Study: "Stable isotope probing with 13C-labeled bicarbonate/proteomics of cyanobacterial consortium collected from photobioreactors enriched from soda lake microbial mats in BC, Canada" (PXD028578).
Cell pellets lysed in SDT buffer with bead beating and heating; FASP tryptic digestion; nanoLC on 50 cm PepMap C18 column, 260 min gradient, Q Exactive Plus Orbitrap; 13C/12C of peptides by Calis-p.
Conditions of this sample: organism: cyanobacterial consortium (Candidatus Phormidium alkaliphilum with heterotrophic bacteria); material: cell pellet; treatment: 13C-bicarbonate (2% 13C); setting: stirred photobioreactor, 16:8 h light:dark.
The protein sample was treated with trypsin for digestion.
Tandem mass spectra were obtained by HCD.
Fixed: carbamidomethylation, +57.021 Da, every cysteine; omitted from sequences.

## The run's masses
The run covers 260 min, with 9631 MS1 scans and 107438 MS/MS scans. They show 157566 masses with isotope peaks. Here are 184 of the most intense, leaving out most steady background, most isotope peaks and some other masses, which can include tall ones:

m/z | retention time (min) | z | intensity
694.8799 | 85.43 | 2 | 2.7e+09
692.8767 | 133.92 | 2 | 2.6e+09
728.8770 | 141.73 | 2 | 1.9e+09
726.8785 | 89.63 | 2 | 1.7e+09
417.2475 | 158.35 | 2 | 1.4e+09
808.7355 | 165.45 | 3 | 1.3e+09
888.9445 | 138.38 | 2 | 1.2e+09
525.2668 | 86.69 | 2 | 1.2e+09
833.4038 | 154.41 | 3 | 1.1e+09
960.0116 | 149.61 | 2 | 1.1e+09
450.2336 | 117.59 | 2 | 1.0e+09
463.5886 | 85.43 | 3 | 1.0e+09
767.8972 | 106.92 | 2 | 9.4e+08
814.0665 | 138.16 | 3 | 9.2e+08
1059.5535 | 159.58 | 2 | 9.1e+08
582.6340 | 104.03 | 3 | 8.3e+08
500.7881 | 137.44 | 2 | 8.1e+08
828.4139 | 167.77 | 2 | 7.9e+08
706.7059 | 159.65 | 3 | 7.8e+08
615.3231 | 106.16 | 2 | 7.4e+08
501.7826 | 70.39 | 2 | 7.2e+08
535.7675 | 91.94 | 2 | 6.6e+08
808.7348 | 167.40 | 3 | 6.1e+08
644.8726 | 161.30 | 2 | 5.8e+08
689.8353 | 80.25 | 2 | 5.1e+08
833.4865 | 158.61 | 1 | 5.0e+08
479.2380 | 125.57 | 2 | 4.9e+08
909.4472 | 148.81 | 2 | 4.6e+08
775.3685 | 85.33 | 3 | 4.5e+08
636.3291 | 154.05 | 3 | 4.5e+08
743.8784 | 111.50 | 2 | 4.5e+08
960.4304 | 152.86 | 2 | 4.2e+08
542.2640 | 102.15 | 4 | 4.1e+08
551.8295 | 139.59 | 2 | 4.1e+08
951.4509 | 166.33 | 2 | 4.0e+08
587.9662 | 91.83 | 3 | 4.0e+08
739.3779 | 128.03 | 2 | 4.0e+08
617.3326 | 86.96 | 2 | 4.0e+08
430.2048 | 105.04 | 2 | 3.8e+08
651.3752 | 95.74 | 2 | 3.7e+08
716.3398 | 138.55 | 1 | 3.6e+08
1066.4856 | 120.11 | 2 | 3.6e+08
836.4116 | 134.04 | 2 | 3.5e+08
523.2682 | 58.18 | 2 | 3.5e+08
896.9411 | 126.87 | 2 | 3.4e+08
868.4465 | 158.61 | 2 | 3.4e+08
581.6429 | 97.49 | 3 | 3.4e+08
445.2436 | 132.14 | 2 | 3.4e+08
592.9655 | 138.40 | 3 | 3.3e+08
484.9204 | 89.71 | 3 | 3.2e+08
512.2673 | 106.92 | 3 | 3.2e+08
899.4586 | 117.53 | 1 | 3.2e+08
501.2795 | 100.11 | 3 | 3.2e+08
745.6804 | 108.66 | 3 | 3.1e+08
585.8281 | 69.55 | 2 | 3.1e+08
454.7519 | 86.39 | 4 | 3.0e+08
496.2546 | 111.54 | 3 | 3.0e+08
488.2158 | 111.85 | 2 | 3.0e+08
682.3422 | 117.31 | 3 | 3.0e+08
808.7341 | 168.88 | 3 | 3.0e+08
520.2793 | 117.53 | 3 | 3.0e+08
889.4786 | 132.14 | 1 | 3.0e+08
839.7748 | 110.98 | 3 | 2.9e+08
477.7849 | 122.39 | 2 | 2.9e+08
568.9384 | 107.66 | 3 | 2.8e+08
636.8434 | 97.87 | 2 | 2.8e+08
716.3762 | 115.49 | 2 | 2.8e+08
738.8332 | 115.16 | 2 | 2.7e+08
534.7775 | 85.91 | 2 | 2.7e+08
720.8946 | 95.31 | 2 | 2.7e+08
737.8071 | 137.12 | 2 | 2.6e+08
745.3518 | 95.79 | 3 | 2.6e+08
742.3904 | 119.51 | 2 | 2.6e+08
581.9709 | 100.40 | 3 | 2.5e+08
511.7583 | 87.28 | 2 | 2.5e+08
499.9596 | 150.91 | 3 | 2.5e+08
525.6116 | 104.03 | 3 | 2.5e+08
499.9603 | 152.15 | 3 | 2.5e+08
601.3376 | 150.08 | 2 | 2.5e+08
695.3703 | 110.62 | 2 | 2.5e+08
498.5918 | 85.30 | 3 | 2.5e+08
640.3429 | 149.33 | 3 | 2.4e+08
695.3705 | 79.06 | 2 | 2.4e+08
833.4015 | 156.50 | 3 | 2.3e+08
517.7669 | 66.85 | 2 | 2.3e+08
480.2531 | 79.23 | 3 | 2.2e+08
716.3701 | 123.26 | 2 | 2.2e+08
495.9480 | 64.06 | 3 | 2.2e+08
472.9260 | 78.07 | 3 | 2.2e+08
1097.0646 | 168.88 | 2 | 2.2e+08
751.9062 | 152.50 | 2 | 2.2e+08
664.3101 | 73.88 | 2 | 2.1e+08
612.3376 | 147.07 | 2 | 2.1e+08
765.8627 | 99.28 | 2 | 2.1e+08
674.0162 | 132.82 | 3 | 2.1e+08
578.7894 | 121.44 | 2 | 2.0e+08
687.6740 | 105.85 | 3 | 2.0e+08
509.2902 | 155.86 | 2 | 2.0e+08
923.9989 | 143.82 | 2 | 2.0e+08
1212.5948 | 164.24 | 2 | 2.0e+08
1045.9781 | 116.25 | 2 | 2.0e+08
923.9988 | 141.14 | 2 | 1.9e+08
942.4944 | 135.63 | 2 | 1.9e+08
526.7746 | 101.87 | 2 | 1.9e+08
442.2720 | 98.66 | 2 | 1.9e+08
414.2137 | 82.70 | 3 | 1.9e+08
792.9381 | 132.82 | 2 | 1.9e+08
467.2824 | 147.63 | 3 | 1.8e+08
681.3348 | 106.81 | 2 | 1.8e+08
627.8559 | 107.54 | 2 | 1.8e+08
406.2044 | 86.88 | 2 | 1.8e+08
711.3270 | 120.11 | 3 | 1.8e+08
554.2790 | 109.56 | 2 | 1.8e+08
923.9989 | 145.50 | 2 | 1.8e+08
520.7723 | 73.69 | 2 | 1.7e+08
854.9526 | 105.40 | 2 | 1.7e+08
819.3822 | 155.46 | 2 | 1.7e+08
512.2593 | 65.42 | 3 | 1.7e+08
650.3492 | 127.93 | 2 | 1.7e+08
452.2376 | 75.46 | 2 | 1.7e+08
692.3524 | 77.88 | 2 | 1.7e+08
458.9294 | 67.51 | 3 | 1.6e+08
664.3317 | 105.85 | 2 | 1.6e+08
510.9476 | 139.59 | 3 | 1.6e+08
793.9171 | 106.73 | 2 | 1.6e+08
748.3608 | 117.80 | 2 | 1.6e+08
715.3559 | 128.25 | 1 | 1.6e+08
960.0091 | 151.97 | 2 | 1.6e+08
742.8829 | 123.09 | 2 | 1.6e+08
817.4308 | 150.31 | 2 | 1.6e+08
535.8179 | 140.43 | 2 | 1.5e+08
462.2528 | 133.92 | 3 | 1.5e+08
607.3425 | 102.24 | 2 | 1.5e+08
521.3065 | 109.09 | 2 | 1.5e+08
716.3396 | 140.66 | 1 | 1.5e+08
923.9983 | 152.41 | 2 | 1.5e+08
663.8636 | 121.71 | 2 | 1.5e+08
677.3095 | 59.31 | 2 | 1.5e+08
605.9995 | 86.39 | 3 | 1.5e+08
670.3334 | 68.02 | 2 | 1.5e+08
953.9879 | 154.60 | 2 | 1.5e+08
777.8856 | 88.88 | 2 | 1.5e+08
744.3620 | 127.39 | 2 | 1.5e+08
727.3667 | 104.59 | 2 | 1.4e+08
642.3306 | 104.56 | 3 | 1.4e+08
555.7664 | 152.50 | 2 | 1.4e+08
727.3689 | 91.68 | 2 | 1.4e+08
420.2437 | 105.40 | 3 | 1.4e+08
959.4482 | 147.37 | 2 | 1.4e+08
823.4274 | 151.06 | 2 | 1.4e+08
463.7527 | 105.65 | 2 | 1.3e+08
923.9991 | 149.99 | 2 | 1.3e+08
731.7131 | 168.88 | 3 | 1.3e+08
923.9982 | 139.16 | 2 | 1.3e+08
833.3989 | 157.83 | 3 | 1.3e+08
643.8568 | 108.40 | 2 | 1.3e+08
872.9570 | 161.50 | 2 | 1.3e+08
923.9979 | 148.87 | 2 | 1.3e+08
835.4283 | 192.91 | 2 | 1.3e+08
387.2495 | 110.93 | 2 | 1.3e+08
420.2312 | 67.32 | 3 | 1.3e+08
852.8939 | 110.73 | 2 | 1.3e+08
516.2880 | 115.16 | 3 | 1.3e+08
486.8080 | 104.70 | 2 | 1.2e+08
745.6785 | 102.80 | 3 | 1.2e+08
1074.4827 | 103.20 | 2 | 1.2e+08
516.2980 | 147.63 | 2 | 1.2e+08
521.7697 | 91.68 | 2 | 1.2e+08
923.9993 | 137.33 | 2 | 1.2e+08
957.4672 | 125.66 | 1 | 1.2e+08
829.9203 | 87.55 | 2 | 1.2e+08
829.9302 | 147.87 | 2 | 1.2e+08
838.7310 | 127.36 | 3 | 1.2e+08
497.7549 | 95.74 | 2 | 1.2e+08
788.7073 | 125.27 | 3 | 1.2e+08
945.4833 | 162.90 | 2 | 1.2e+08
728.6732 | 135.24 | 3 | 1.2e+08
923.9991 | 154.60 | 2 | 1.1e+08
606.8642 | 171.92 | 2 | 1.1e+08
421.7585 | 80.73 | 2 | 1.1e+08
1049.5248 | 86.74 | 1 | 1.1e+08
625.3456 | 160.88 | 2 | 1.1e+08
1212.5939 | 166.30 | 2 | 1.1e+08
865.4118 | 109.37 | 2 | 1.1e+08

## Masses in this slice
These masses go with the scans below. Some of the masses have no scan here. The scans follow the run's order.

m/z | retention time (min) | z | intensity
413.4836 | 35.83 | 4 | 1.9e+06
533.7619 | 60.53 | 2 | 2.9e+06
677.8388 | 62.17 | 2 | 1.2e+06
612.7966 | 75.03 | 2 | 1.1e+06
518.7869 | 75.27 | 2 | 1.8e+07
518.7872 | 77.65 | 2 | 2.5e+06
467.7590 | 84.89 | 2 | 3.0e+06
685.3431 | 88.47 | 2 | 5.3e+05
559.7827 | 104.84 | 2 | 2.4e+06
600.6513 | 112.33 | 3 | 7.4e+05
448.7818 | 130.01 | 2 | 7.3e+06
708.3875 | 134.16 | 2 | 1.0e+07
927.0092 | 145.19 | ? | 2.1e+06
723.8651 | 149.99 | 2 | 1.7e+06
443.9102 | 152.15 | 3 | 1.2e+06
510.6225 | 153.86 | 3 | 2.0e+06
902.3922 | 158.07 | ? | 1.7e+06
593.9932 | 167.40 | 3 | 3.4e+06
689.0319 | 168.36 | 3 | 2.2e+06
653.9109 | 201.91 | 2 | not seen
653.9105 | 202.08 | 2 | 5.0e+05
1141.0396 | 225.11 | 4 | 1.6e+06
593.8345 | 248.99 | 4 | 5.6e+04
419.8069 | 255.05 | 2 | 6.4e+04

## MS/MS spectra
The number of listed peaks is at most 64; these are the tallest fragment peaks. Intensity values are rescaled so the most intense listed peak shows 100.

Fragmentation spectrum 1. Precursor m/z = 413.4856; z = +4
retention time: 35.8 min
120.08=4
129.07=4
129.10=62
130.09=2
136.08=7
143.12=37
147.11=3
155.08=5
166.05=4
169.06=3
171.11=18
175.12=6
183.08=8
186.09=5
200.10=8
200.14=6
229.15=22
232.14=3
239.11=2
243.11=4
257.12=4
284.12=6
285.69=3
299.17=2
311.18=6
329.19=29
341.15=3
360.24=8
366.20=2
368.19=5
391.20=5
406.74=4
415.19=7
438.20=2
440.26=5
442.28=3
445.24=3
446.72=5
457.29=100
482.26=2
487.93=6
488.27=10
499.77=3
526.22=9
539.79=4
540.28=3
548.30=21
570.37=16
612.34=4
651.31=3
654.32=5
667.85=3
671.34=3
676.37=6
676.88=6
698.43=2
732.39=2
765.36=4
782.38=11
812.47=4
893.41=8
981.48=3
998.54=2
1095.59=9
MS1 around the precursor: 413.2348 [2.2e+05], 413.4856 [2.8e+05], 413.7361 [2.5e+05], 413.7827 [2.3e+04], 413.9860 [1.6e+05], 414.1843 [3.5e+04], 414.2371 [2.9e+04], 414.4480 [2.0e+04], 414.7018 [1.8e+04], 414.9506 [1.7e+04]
Peaks accounted for: y1 +K = 147.11; y3 +GR = 360.24; y4 +P = 457.29; y4++ = 229.15; y5 +L = 570.37; y5++ = 285.69; y6 +Q = 698.43; y8 +GG = 812.47; y8++ = 406.74; y10 +GE = 998.54; y10++ = 499.77; y11 +P = 1095.59; y11++ = 548.30; y12++ +K = 612.34; y14++ +GA = 676.37; b2 +VA = 171.11; b3 +Q = 299.17; y1-H2O = 129.10; y1-NH3 = 130.09; y4-NH3 = 440.26; y11-NH3++ = 539.79; a2 = 143.12; int. GA = 129.07; int. PG = 155.08; int. QG = 186.09; int. AQ = 200.10; int. AK = 200.14; int. GGQ = 243.11; int. AQG = 257.12; int. PGE = 284.12; int. PGR = 311.18; int. PGEG = 341.15; int. PGEGGQ = 526.22; y14++ isotope = 676.88
Candidate: VAQGAKPGEGGQLPGRK at M+1
Match confidence: firm, 99%
Alternative assignments: none in contention

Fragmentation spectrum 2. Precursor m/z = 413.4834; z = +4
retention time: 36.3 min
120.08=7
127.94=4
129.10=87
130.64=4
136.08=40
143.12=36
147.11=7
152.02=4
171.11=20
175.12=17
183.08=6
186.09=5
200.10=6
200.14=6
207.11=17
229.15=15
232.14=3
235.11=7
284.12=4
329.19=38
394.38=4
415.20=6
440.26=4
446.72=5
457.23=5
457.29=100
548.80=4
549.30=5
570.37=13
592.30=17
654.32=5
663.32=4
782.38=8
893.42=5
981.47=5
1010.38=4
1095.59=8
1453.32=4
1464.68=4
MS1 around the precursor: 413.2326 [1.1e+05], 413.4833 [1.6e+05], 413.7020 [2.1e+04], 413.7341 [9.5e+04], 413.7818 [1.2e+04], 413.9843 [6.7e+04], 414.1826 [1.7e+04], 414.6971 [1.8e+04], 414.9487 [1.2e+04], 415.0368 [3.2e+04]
Peaks accounted for: y1 +K = 147.11; y4 +PGR = 457.29; y4++ = 229.15; y5 +L = 570.37; y11 = 1095.59; b2 +VA = 171.11; y1-H2O = 129.10; y4-NH3 = 440.26; a2 = 143.12; int. PGE = 284.12
Candidate: VAQGAKPGEGGQLPGRK at M+1
Match confidence: good, 90%
Alternative assignments: none in contention

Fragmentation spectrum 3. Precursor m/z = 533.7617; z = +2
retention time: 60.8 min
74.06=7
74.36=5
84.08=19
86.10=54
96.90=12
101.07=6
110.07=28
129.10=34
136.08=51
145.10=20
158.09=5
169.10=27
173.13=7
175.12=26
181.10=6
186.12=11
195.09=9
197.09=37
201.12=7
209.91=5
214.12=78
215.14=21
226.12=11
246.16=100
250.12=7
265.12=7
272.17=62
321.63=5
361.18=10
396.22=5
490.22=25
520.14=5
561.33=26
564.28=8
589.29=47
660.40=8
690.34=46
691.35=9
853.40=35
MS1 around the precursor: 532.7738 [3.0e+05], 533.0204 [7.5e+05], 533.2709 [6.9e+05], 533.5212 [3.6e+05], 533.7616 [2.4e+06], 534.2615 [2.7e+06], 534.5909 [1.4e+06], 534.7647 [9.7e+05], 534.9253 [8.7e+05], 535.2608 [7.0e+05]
Peaks accounted for: y1 +R = 175.12; y2 +A = 246.16; y3 +D = 361.18; y4 +E = 490.22; y5 +V = 589.29; y6 +T = 690.34; y7 +Y = 853.40; b2 +VN = 214.12; y1-NH3 = 158.09; b2-NH3 = 197.09; a2 = 186.12; int. TV-CO = 173.13; int. TV = 201.12; int. YT = 265.12; imm. T = 74.06; imm. Y = 136.08
Candidate: VNYTVEDAR
Match confidence: firm, 99%
Alternative assignments: none in contention

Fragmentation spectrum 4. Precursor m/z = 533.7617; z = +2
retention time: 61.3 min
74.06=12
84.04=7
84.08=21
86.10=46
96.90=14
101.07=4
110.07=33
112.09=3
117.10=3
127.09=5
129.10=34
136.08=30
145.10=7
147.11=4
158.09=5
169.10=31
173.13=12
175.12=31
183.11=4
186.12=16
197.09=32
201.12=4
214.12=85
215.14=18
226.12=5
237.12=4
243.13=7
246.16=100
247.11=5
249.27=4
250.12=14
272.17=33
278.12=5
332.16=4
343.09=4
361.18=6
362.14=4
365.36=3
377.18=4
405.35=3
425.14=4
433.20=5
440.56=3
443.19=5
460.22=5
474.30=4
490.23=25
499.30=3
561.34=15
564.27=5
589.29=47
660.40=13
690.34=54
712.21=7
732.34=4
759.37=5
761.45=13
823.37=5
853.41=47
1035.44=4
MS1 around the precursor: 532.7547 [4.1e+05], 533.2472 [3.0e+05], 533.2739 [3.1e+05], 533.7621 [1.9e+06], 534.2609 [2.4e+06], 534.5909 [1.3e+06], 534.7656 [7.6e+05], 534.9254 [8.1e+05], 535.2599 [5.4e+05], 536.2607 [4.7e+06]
The same precursor as scan 3. The peaks in common include that scan's b2, y1, y2, y3, y4, y5, y6 and y7.
Peaks accounted for: y1 +R = 175.12; y2 +A = 246.16; y3 +D = 361.18; y4 +E = 490.23; y5 +V = 589.29; y6 +T = 690.34; y7 +Y = 853.41; b2 +VN = 214.12; b3 +Y = 377.18; y1-NH3 = 158.09; b2-NH3 = 197.09; b4-H2O = 460.22; a2 = 186.12; int. TV-CO = 173.13; int. TV-H2O = 183.11; int. TV = 201.12; int. NY-CO = 250.12; int. NY = 278.12; imm. T = 74.06; imm. E-H2O = 84.04; imm. R-NH3 = 112.09; imm. Y = 136.08
Candidate: VNYTVEDAR
Match confidence: firm, 99%
Alternative assignments: none in contention

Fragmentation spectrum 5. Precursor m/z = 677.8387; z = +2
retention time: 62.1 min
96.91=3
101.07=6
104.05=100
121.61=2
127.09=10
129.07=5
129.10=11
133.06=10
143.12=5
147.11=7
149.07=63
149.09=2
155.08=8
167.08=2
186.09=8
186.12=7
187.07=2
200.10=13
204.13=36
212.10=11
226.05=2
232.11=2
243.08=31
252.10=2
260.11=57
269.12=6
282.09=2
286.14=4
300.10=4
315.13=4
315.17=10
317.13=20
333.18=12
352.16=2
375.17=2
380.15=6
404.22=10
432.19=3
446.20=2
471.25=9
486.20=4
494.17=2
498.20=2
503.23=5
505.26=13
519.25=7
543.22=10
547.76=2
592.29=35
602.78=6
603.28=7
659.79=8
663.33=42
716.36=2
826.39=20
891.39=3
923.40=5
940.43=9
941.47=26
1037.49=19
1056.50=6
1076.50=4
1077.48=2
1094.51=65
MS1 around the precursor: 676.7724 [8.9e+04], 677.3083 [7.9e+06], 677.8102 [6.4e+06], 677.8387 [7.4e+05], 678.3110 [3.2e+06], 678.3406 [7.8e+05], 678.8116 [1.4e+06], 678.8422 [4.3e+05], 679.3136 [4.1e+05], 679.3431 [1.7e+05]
Peaks accounted for: y6 = 716.36; y8 +PQ = 941.47; y8++ = 471.25; y9 +D = 1056.50; b2 +GA = 129.07; b3 +A = 200.10; a2 = 101.07
Candidate: GAAVDPQGQELNR
Match confidence: tentative, 40%
Alternative assignments: other (tentative, 60%)

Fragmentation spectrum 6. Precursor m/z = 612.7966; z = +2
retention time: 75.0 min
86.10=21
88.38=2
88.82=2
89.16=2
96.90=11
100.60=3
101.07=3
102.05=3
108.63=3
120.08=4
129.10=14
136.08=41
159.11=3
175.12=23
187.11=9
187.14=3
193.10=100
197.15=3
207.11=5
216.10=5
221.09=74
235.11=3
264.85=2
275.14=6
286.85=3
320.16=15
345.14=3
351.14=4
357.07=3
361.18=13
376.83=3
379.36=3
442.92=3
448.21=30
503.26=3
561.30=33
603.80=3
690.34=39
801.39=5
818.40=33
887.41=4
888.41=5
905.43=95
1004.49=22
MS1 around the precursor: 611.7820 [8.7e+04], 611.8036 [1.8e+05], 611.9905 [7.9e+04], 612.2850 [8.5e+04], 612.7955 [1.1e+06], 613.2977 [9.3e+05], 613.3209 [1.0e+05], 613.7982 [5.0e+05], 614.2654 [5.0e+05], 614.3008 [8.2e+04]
Peaks accounted for: y1 +R = 175.12; y3 +GE = 361.18; y4 +S = 448.21; y5 +L = 561.30; y6 +E = 690.34; y7 +Q = 818.40; y8 +S = 905.43; y9 +V = 1004.49; b2 +GY = 221.09; b3 +V = 320.16; y8-H2O = 887.41; y8-NH3 = 888.41; a2 = 193.10; int. VS-CO = 159.11; int. VS = 187.11; int. SQ = 216.10; int. SQE = 345.14; imm. L/I = 86.10; imm. Q = 101.07; imm. E = 102.05; imm. Y = 136.08
Candidate: GYVSQELSGER
Match confidence: firm, 99%
Alternative assignments: none in contention

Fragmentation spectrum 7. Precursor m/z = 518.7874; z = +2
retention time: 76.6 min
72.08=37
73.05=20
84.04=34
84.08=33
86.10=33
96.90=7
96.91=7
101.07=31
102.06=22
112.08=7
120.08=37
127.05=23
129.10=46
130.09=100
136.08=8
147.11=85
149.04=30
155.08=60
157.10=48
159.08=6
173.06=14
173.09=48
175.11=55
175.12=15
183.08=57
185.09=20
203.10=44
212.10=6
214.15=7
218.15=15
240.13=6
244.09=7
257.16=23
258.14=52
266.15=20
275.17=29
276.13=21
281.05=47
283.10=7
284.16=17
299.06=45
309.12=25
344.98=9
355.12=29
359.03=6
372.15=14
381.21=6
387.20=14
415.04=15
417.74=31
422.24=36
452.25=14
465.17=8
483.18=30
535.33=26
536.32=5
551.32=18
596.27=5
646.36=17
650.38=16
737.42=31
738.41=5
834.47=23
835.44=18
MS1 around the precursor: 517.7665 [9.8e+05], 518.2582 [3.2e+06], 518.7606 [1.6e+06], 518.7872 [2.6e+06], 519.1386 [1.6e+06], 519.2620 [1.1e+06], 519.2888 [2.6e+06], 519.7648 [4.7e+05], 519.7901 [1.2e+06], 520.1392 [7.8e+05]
Peaks accounted for: y1 +K = 147.11; y2 +A = 218.15; y3 +Y = 381.21; y4 +A = 452.25; y5 +V = 551.32; y7 +SV = 737.42; y8 +P = 834.47; y8++ = 417.74; b2 +TT = 203.10; y1-H2O = 129.10; y1-NH3 = 130.09; b2-H2O = 185.09; a2 = 175.11; int. PSV-H2O = 266.15; int. PSV = 284.16; imm. V = 72.08; imm. K-NH3 = 84.08; imm. Y = 136.08
Candidate: TTPSVVAYAK
Match confidence: firm, 99%
Alternative assignments: none in contention

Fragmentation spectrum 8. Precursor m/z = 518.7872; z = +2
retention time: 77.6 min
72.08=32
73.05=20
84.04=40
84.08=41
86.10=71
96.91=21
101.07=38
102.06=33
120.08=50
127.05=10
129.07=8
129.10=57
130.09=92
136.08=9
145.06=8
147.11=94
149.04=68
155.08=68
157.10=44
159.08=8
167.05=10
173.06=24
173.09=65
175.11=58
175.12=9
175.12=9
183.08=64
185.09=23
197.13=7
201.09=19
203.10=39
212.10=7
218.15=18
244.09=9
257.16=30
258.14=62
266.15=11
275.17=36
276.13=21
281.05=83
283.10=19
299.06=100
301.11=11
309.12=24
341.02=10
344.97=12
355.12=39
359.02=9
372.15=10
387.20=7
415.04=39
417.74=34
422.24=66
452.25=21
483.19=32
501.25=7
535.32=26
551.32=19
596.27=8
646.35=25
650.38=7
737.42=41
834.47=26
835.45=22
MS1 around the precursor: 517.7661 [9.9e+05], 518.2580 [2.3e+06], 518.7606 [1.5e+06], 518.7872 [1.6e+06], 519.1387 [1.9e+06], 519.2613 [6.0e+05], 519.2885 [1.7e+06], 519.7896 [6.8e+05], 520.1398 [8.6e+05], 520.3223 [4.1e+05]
The same precursor as scan 7. The peaks in common include that scan's b2, y1, y2, y4, y5, y7, y8 and y8++.
Peaks accounted for: y1 +K = 147.11; y2 +A = 218.15; y4 +AY = 452.25; y5 +V = 551.32; y6 +V = 650.38; y7 +S = 737.42; y8 +P = 834.47; y8++ = 417.74; b2 +TT = 203.10; y1-H2O = 129.10; y1-NH3 = 130.09; b2-H2O = 185.09; a2 = 175.11; imm. V = 72.08; imm. K-NH3 = 84.08; imm. Y = 136.08
Candidate: TTPSVVAYAK
Match confidence: firm, 99%
Alternative assignments: none in contention

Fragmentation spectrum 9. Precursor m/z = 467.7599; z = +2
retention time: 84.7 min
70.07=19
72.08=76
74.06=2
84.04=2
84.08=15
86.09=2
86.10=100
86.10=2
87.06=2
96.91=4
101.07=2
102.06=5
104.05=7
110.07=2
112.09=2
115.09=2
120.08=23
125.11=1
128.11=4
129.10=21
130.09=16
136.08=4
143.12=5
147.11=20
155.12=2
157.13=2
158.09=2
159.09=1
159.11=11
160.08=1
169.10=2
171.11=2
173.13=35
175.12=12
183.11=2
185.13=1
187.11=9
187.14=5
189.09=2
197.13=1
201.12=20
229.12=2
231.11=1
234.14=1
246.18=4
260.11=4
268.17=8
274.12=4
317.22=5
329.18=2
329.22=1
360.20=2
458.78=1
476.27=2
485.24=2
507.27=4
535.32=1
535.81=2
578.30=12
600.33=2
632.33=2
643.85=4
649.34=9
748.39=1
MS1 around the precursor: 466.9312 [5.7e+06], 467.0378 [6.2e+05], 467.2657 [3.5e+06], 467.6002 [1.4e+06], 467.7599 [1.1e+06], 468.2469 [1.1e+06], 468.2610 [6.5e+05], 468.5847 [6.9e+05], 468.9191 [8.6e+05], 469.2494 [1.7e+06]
Peaks accounted for: y1 +R = 175.12; y3 +AN = 360.20; y4 +F = 507.27; y5 +A = 578.30; y6 +A = 649.34; b2 +VS = 187.11; y1-NH3 = 158.09; b2-H2O = 169.10; b3-H2O = 268.17; a2 = 159.11; int. SVAA = 329.18; imm. V = 72.08; imm. N = 87.06; imm. R-NH3 = 112.09; imm. F = 120.08
Candidate: VSVAAFANR
Match confidence: good, 90%
Alternative assignments: none in contention

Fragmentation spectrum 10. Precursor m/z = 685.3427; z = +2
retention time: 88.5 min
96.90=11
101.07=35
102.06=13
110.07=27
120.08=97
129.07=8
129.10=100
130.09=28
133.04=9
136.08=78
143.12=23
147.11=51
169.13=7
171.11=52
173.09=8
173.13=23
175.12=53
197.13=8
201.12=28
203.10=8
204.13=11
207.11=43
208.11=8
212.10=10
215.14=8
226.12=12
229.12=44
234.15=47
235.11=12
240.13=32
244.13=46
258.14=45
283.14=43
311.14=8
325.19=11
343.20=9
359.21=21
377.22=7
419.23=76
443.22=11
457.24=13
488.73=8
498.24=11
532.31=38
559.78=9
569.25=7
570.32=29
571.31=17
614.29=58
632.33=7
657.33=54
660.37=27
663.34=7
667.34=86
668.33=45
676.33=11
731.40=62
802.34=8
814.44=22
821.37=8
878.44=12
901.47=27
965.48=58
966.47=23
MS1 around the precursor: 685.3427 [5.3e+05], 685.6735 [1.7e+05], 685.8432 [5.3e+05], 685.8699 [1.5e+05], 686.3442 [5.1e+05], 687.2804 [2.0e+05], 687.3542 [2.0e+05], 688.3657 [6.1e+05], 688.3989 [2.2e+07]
Peaks accounted for: y1 +K = 147.11; y2 +S = 234.15; y4 +GQ = 419.23; y5 +L = 532.31; y6 +Q = 660.37; y7 +A = 731.40; y8 +M[Oxidation] = 878.44; y9 +S = 965.48; b2 +LG = 171.11; b3 +S = 258.14; y1-H2O = 129.10; y1-NH3 = 130.09; y8-CH4SO = 814.44; y9-CH4SO = 901.47; b3-H2O = 240.13; a2 = 143.12; p-H2O++ = 676.33; imm. Q = 101.07; imm. F = 120.08
Candidate: LGSFSM[Oxidation]AQLGQSK
Match confidence: firm, 99%
Alternative assignments: none in contention

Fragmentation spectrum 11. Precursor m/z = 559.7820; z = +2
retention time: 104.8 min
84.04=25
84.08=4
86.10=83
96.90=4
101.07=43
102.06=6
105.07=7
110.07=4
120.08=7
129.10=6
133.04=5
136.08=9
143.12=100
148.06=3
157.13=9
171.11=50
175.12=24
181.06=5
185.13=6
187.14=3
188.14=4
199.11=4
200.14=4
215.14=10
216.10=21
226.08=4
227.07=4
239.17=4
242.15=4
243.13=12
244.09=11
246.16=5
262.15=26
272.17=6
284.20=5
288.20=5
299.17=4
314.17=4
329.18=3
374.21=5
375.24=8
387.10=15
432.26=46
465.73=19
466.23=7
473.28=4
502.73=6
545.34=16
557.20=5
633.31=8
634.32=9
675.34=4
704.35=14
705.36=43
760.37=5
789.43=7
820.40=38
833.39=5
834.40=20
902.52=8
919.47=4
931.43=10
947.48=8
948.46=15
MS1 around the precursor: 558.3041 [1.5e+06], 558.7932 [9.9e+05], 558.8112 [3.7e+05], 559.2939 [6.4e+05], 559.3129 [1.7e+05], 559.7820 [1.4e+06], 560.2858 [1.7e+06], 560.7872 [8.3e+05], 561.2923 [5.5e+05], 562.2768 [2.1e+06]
Peaks accounted for: y1 +R = 175.12; y2 +S = 262.15; y3 +I = 375.24; y4 +G = 432.26; y5 +L = 545.34; y6 +C = 705.36; y7 +D = 820.40; y8 +Q = 948.46; b2 +GL = 171.11; b3 +Q = 299.17; y8-NH3 = 931.43; y8-H2O++ = 465.73; b5-NH3 = 557.20; a2 = 143.12; int. QD-CO = 216.10; int. LQ = 242.15; int. QD = 244.09; imm. Q-NH3 = 84.04; imm. L/I = 86.10; imm. Q = 101.07; imm. C(cam) = 133.04
Candidate: GLQDCLGISR
Match confidence: good, 90%
Alternative assignments: none in contention
Likely interfering peptide: VALEACVQAR (2+), giving y2 = 246.16; b3 = 284.20; y3 = 374.21; y4 = 473.28; y5 = 633.31; y6 = 704.35; y7 = 833.39

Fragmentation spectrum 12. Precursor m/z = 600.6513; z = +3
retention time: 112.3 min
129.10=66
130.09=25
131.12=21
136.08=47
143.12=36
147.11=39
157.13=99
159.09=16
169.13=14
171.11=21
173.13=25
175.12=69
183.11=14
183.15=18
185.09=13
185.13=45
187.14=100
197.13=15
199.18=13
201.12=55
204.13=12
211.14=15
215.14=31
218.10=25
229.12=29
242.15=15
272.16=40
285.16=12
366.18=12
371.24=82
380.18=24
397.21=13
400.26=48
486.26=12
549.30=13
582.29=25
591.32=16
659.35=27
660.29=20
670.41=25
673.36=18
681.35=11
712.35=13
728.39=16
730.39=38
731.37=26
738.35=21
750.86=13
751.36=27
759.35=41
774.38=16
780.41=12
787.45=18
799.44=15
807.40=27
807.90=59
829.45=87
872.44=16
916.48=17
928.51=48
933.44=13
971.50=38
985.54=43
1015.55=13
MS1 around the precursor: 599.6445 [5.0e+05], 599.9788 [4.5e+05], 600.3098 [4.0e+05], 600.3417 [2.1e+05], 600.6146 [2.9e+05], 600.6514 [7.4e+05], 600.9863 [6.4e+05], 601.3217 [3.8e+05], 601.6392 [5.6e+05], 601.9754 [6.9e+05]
Peaks accounted for: y1 +R = 175.12; y3 +PV = 371.24; y4 +D = 486.26; y6 +EI = 728.39; y7 +T = 829.45; y8 +V = 928.51; b7 = 660.29; b8 +V = 759.35; b8++ = 380.18; b9 +I = 872.44; b10 +V = 971.50; int. ANV = 285.16
Candidate: GRGM[Oxidation]GANVIVTEIDPVR
Match confidence: firm, 99%
Alternative assignments: none in contention

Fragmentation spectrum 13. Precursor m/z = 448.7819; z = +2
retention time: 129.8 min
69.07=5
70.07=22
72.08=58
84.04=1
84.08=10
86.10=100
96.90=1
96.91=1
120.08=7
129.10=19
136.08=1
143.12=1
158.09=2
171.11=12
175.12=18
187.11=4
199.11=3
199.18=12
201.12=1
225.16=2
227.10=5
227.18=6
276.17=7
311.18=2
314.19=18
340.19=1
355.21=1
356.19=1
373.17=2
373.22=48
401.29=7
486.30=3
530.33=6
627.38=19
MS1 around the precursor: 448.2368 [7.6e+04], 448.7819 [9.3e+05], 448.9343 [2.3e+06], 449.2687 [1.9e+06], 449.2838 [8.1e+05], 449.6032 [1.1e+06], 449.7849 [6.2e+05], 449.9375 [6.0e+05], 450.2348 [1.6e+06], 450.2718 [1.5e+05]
Peaks accounted for: y1 +R = 175.12; y3 +IL = 401.29; y4 +E = 530.33; y5 +P = 627.38; y5++ = 314.19; b2 +LG = 171.11; y1-NH3 = 158.09; a2 = 143.12; int. PE-CO = 199.11; int. IL-CO = 199.18; int. PE = 227.10; int. IL = 227.18; int. PEI = 340.19; imm. P = 70.07; imm. V = 72.08; imm. E-H2O = 84.04; imm. L/I = 86.10
Candidate: LGVPEILR
Match confidence: firm, 99%
Alternative assignments: none in contention

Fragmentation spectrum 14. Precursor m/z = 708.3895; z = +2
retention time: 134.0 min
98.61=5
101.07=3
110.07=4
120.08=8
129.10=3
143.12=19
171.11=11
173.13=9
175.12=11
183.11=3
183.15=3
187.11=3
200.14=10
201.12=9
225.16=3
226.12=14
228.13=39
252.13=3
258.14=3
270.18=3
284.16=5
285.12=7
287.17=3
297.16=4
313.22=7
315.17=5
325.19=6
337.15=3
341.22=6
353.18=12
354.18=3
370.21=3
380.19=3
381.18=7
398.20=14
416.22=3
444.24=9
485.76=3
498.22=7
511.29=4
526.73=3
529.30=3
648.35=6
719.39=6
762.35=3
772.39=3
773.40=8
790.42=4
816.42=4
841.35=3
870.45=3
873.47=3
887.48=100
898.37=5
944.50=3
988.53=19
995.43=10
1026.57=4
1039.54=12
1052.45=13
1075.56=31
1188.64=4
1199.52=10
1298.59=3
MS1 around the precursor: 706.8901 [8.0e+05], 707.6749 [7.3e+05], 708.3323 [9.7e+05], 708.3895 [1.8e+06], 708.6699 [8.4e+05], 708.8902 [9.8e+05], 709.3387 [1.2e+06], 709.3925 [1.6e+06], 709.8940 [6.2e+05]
Peaks accounted for: y1 +R = 175.12; y5 = 648.35; y6 +A = 719.39; y7 +A = 790.42; y8 +P = 887.48; y8++ = 444.24; y9 +T = 988.53; y10 +S = 1075.56; y11 +L = 1188.64; b3 +GGI = 228.13; b4 +L = 341.22; b6 +ST = 529.30; y7-NH3 = 773.40; y8-NH3 = 870.45; y9-H2O++ = 485.76; b6-H2O = 511.29; a3 = 200.14; a4 = 313.22; int. GI-CO = 143.12; int. GI = 171.11; int. LS-CO = 173.13; int. LS-H2O = 183.11; int. LS = 201.12
Candidate: GGILSTPAASCIIR
Match confidence: firm, 99%
Alternative assignments: none in contention

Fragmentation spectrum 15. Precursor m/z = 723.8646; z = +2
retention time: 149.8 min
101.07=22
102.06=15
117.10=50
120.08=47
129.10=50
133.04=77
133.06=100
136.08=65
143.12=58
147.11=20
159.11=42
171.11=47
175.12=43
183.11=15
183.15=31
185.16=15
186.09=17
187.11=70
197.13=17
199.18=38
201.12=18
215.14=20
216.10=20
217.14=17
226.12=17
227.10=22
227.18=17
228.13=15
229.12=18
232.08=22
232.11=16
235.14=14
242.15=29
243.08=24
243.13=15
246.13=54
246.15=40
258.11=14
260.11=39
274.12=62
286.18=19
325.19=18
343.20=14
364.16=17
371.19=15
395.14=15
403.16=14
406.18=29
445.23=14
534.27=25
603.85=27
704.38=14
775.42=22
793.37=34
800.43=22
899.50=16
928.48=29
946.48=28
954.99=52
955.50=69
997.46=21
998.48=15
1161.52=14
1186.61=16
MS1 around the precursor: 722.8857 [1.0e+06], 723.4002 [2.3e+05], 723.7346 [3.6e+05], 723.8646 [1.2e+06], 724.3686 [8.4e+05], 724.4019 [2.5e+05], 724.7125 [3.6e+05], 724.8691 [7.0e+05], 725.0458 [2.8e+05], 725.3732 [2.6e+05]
Peaks accounted for: y1 +N = 133.06; y2 +I = 246.15; y3 +C = 406.18; b2 +AV = 171.11; b3 +A = 242.15; b4 +T = 343.20; b9 = 928.48; y2-H2O = 228.13; y2-NH3 = 229.12; b4-H2O = 325.19; a2 = 143.12; int. LQE = 371.19; int. ELC = 403.16; imm. Q = 101.07; imm. E = 102.06; imm. C(cam) = 133.04
Candidate: AVATQSLQELCIN
Match confidence: firm, 99%
Alternative assignments: none in contention

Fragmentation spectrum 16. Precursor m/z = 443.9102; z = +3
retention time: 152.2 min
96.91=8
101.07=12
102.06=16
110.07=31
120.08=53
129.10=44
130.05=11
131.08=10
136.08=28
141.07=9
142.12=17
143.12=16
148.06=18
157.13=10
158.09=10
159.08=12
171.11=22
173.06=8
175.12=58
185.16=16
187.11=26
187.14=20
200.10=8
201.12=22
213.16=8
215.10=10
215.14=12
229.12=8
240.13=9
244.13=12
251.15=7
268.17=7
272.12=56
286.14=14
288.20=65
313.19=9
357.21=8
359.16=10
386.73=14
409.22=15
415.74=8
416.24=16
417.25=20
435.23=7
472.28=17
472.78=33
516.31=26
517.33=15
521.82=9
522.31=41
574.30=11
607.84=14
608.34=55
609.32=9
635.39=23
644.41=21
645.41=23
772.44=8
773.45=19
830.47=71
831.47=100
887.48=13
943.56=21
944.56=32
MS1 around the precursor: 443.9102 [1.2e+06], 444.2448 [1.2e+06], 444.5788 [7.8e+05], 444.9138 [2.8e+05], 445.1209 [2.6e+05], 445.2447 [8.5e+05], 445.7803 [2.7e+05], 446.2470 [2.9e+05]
Peaks accounted for: y1 +R = 175.12; y3 +FS = 409.22; y4 +L = 522.31; y5 +L = 635.39; y6 +H = 772.44; y6++ = 386.73; y7 +D = 887.48; b2 +LT = 215.14; y1-NH3 = 158.09; y7-H2O++ = 435.23; a2 = 187.14; imm. H = 110.07; imm. F = 120.08
Candidate: LTDIDHLLFSR
Match confidence: firm, 99%
Alternative assignments: none in contention

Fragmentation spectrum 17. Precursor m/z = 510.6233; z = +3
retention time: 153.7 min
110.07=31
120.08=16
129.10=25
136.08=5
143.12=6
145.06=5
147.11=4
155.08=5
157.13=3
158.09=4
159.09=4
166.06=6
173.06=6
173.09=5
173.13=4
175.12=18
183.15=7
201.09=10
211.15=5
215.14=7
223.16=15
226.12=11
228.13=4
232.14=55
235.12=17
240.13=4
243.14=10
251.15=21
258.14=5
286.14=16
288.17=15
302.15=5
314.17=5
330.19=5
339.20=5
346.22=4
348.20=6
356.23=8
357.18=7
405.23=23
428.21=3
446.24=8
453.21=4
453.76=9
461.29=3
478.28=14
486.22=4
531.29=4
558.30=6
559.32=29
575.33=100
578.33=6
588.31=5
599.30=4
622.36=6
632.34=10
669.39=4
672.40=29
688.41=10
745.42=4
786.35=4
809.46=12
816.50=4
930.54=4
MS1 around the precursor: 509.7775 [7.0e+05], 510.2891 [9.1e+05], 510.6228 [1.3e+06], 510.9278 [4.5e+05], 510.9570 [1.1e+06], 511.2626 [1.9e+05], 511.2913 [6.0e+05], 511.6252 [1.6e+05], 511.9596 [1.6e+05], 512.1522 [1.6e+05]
Peaks accounted for: y1 +R = 175.12; y4 +GFV = 478.28; y5 +P = 575.33; y5++ = 288.17; y6 +I = 688.41; y7 +K = 816.50; y8 +N = 930.54; y11++ +AEL = 622.36; b2 +DG = 173.06; b3 +L = 286.14; b4 +A = 357.18; b5 +E = 486.22; b6 +L = 599.30; y1-NH3 = 158.09; y5-NH3 = 558.30; y10-NH3++ = 578.33; a2 = 145.06; a3 = 258.14; int. PGF = 302.15; int. LAE = 314.17; int. LNK = 356.23; int. AELN = 428.21; imm. F = 120.08
Candidate: DGLAELNKIPGFVR at M+1
Match confidence: firm, 99%
Alternative assignments: none in contention

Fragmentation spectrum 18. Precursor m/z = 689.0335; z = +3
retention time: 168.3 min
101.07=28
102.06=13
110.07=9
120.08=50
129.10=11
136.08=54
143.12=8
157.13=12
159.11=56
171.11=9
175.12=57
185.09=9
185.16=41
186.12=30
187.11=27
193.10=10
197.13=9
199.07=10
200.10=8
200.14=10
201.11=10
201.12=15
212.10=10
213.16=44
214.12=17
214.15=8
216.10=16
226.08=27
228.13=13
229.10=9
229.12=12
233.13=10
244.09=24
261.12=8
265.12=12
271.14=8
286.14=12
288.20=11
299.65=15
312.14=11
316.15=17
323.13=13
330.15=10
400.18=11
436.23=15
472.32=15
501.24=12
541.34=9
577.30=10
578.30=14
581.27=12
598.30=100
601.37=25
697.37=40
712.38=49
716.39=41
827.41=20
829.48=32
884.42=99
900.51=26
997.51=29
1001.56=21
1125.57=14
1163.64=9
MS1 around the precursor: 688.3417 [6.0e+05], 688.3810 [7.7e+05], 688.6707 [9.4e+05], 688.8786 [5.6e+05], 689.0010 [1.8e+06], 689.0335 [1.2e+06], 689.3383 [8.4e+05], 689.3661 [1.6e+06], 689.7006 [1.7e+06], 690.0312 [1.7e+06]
Peaks accounted for: y1 +R = 175.12; y3 +NF = 436.23; y5 +LY = 712.38; y6 +D = 827.41; y7 +G = 884.42; y10 +GAI = 1125.57; b2 +VL = 213.16; b12-H2O = 1163.64; a2 = 185.16; int. TPS = 286.14; int. NTPS = 400.18; imm. Q = 101.07; imm. F = 120.08; imm. Y = 136.08
Candidate: VLINTPSSQGAIGDLYNFR
Match confidence: good, 90%
Alternative assignments: none in contention

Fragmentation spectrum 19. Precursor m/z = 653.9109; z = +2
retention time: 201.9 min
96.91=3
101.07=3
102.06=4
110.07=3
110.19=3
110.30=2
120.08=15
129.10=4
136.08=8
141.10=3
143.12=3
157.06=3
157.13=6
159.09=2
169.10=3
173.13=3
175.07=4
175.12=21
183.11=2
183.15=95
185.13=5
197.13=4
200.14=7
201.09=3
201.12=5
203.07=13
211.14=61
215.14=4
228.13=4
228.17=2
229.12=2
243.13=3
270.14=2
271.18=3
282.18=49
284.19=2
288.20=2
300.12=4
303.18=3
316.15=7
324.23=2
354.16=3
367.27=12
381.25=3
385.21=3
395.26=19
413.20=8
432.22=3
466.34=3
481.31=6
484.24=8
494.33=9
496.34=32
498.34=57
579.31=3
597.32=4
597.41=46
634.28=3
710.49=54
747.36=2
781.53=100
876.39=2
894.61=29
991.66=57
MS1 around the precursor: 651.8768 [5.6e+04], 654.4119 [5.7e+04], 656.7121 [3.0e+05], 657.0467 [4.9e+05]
Peaks accounted for: y1 +R = 175.12; y2 +L = 288.20; y4 +PI = 498.34; y5 +V = 597.41; y6 +I = 710.49; y7 +A = 781.53; y8 +L = 894.61; y9 +P = 991.66; y9++ = 496.34; b2 +SD = 203.07; b3 +I = 316.15; b4 +P = 413.20; b6 +LA = 597.32; y2-NH3 = 271.18; y4-NH3 = 481.31; b6-H2O = 579.31; a2 = 175.07; a4 = 385.21; int. LA-CO = 157.13; int. IP-CO = 183.15; int. LA = 185.13; int. VP = 197.13; int. DI-CO = 201.12; int. IP = 211.14; int. DI = 229.12; int. PLA = 282.18; int. AIV = 284.19; int. IPL = 324.23; int. AIVP = 381.25; int. IPLA = 395.26; int. PLAIV = 494.33
Candidate: SDIPLAIVPILR
Match confidence: firm, 99%
Alternative assignments: none in contention

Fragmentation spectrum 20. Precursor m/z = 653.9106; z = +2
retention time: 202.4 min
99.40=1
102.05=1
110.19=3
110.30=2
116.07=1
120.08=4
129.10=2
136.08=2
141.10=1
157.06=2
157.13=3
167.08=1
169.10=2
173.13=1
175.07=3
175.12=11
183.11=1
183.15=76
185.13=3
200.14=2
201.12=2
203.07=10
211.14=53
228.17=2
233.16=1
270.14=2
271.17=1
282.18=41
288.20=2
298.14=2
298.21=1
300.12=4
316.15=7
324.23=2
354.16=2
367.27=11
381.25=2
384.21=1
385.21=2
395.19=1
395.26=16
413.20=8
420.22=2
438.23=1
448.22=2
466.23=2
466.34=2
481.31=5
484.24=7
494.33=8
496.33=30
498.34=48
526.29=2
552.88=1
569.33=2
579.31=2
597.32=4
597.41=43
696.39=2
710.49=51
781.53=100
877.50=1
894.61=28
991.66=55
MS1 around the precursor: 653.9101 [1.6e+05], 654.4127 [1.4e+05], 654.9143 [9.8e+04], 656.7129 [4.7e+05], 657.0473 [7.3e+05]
Same precursor as scan 19. Recurring here: scan 19's y2, y4, y5, y6, y7, y8, y9 and y9++.
Peaks accounted for: y1 +R = 175.12; y2 +L = 288.20; y4 +PI = 498.34; y5 +V = 597.41; y6 +I = 710.49; y7 +A = 781.53; y8 +L = 894.61; y9 +P = 991.66; y9++ = 496.33; y10++ +I = 552.88; b2 +SD = 203.07; b3 +I = 316.15; b4 +P = 413.20; b5 +L = 526.29; b6 +A = 597.32; y2-NH3 = 271.17; y4-NH3 = 481.31; b3-H2O = 298.14; b4-H2O = 395.19; b6-H2O = 579.31; a2 = 175.07; a4 = 385.21; a6 = 569.33; int. LA-CO = 157.13; int. IP-CO = 183.15; int. LA = 185.13; int. IP = 211.14; int. PLA = 282.18; int. LAI = 298.21; int. IPL = 324.23; int. AIVP = 381.25; int. IPLA = 395.26; int. PLAIV = 494.33
Candidate: SDIPLAIVPILR
Match confidence: firm, 99%
Alternative assignments: none in contention

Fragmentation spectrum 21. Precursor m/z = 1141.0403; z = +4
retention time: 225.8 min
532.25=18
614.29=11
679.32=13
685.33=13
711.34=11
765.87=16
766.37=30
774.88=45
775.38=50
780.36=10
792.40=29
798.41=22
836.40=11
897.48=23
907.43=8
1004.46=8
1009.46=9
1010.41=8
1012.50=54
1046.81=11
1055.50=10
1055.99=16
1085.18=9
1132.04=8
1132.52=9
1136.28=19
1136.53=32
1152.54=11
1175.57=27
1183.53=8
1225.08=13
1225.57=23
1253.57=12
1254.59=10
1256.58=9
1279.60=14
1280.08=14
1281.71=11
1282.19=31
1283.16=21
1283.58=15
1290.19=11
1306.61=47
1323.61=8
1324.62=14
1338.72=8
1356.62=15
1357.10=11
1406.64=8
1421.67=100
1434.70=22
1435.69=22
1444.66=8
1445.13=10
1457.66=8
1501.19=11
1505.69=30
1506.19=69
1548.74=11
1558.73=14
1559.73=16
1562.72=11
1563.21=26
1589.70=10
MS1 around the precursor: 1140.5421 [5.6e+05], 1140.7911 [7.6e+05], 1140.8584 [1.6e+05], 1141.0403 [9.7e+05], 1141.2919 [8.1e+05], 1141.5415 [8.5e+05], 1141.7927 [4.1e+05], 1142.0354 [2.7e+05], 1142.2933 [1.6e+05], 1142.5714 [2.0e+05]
Peaks accounted for: y4 = 532.25; y5 +F = 679.32; y6 +I = 792.40; y7 +D = 907.43; y19+++ = 711.34; y27+++ = 1009.46; b5 = 614.29; b6 +A = 685.33; b7 +L = 798.41; b8 +V = 897.48; b9 +D = 1012.50; b10 +Y = 1175.57; b11 +M = 1306.61; b12 +K = 1434.70; b27++ = 1562.72; y6-NH3 = 775.38; p-H2O++++ = 1136.53; b12 isotope = 1435.69; b27++ isotope = 1563.21
Candidate: RDNVEALVDYMKTPTTFDGEFDISELHPATSSSDIFPEMR
Match confidence: tentative, 40%
Alternative assignments: other (tentative, 60%)

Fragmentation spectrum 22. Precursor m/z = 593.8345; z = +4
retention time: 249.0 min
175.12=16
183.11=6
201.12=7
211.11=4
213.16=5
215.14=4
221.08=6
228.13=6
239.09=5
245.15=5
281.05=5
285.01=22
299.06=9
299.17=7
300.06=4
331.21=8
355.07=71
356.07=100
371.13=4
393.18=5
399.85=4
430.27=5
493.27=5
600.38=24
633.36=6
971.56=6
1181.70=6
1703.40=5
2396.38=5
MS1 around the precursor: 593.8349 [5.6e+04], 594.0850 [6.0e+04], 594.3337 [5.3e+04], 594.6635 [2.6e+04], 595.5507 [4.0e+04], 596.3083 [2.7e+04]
Peaks accounted for: y1 +R = 175.12; y3 +GV = 331.21; y4 +V = 430.27; y6 +GL = 600.38; y9 +EEI = 971.56; y11 +PI = 1181.70; b2 +LV = 213.16; b6 = 633.36
Candidate: LVTYGVVSGDVTPIEEIGLVGVR
Match confidence: good, 90%
Alternative assignments: none in contention

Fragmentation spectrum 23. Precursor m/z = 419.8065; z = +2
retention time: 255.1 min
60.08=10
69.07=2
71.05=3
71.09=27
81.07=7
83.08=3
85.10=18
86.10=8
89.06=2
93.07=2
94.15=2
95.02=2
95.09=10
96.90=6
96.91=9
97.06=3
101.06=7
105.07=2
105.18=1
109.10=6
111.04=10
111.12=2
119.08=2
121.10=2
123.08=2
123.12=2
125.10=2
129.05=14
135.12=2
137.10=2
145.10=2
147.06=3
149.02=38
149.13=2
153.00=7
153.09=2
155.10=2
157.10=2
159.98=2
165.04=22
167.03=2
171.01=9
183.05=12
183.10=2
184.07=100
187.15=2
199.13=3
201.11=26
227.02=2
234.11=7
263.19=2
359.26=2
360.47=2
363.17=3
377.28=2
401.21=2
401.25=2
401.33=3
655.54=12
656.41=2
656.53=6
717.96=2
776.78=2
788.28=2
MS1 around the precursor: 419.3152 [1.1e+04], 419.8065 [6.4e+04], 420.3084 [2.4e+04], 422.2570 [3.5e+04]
Peaks accounted for: nothing assigned
Candidate: no peptide assigned

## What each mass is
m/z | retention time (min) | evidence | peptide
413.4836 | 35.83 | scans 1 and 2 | VAQGAKPGEGGQLPGRK at M+1
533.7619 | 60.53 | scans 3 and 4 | VNYTVEDAR
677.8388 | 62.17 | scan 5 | GAAVDPQGQELNR (only a guess)
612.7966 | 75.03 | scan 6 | GYVSQELSGER
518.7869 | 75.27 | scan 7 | TTPSVVAYAK
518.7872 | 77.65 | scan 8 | TTPSVVAYAK
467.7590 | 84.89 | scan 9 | VSVAAFANR
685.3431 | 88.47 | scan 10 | LGSFSM[Oxidation]AQLGQSK
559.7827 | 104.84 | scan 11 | GLQDCLGISR
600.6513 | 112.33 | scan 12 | GRGM[Oxidation]GANVIVTEIDPVR
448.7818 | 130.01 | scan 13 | LGVPEILR
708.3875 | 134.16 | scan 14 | GGILSTPAASCIIR
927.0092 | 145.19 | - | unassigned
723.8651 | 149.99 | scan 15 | AVATQSLQELCIN
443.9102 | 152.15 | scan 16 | LTDIDHLLFSR
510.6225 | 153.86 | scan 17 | DGLAELNKIPGFVR at M+1
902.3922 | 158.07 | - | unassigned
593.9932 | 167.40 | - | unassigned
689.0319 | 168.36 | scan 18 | VLINTPSSQGAIGDLYNFR
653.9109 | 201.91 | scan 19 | SDIPLAIVPILR
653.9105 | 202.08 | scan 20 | SDIPLAIVPILR
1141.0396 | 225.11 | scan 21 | RDNVEALVDYMKTPTTFDGEFDISELHPATSSSDIFPEMR (only a guess)
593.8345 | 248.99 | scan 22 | LVTYGVVSGDVTPIEEIGLVGVR
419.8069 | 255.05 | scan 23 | unassigned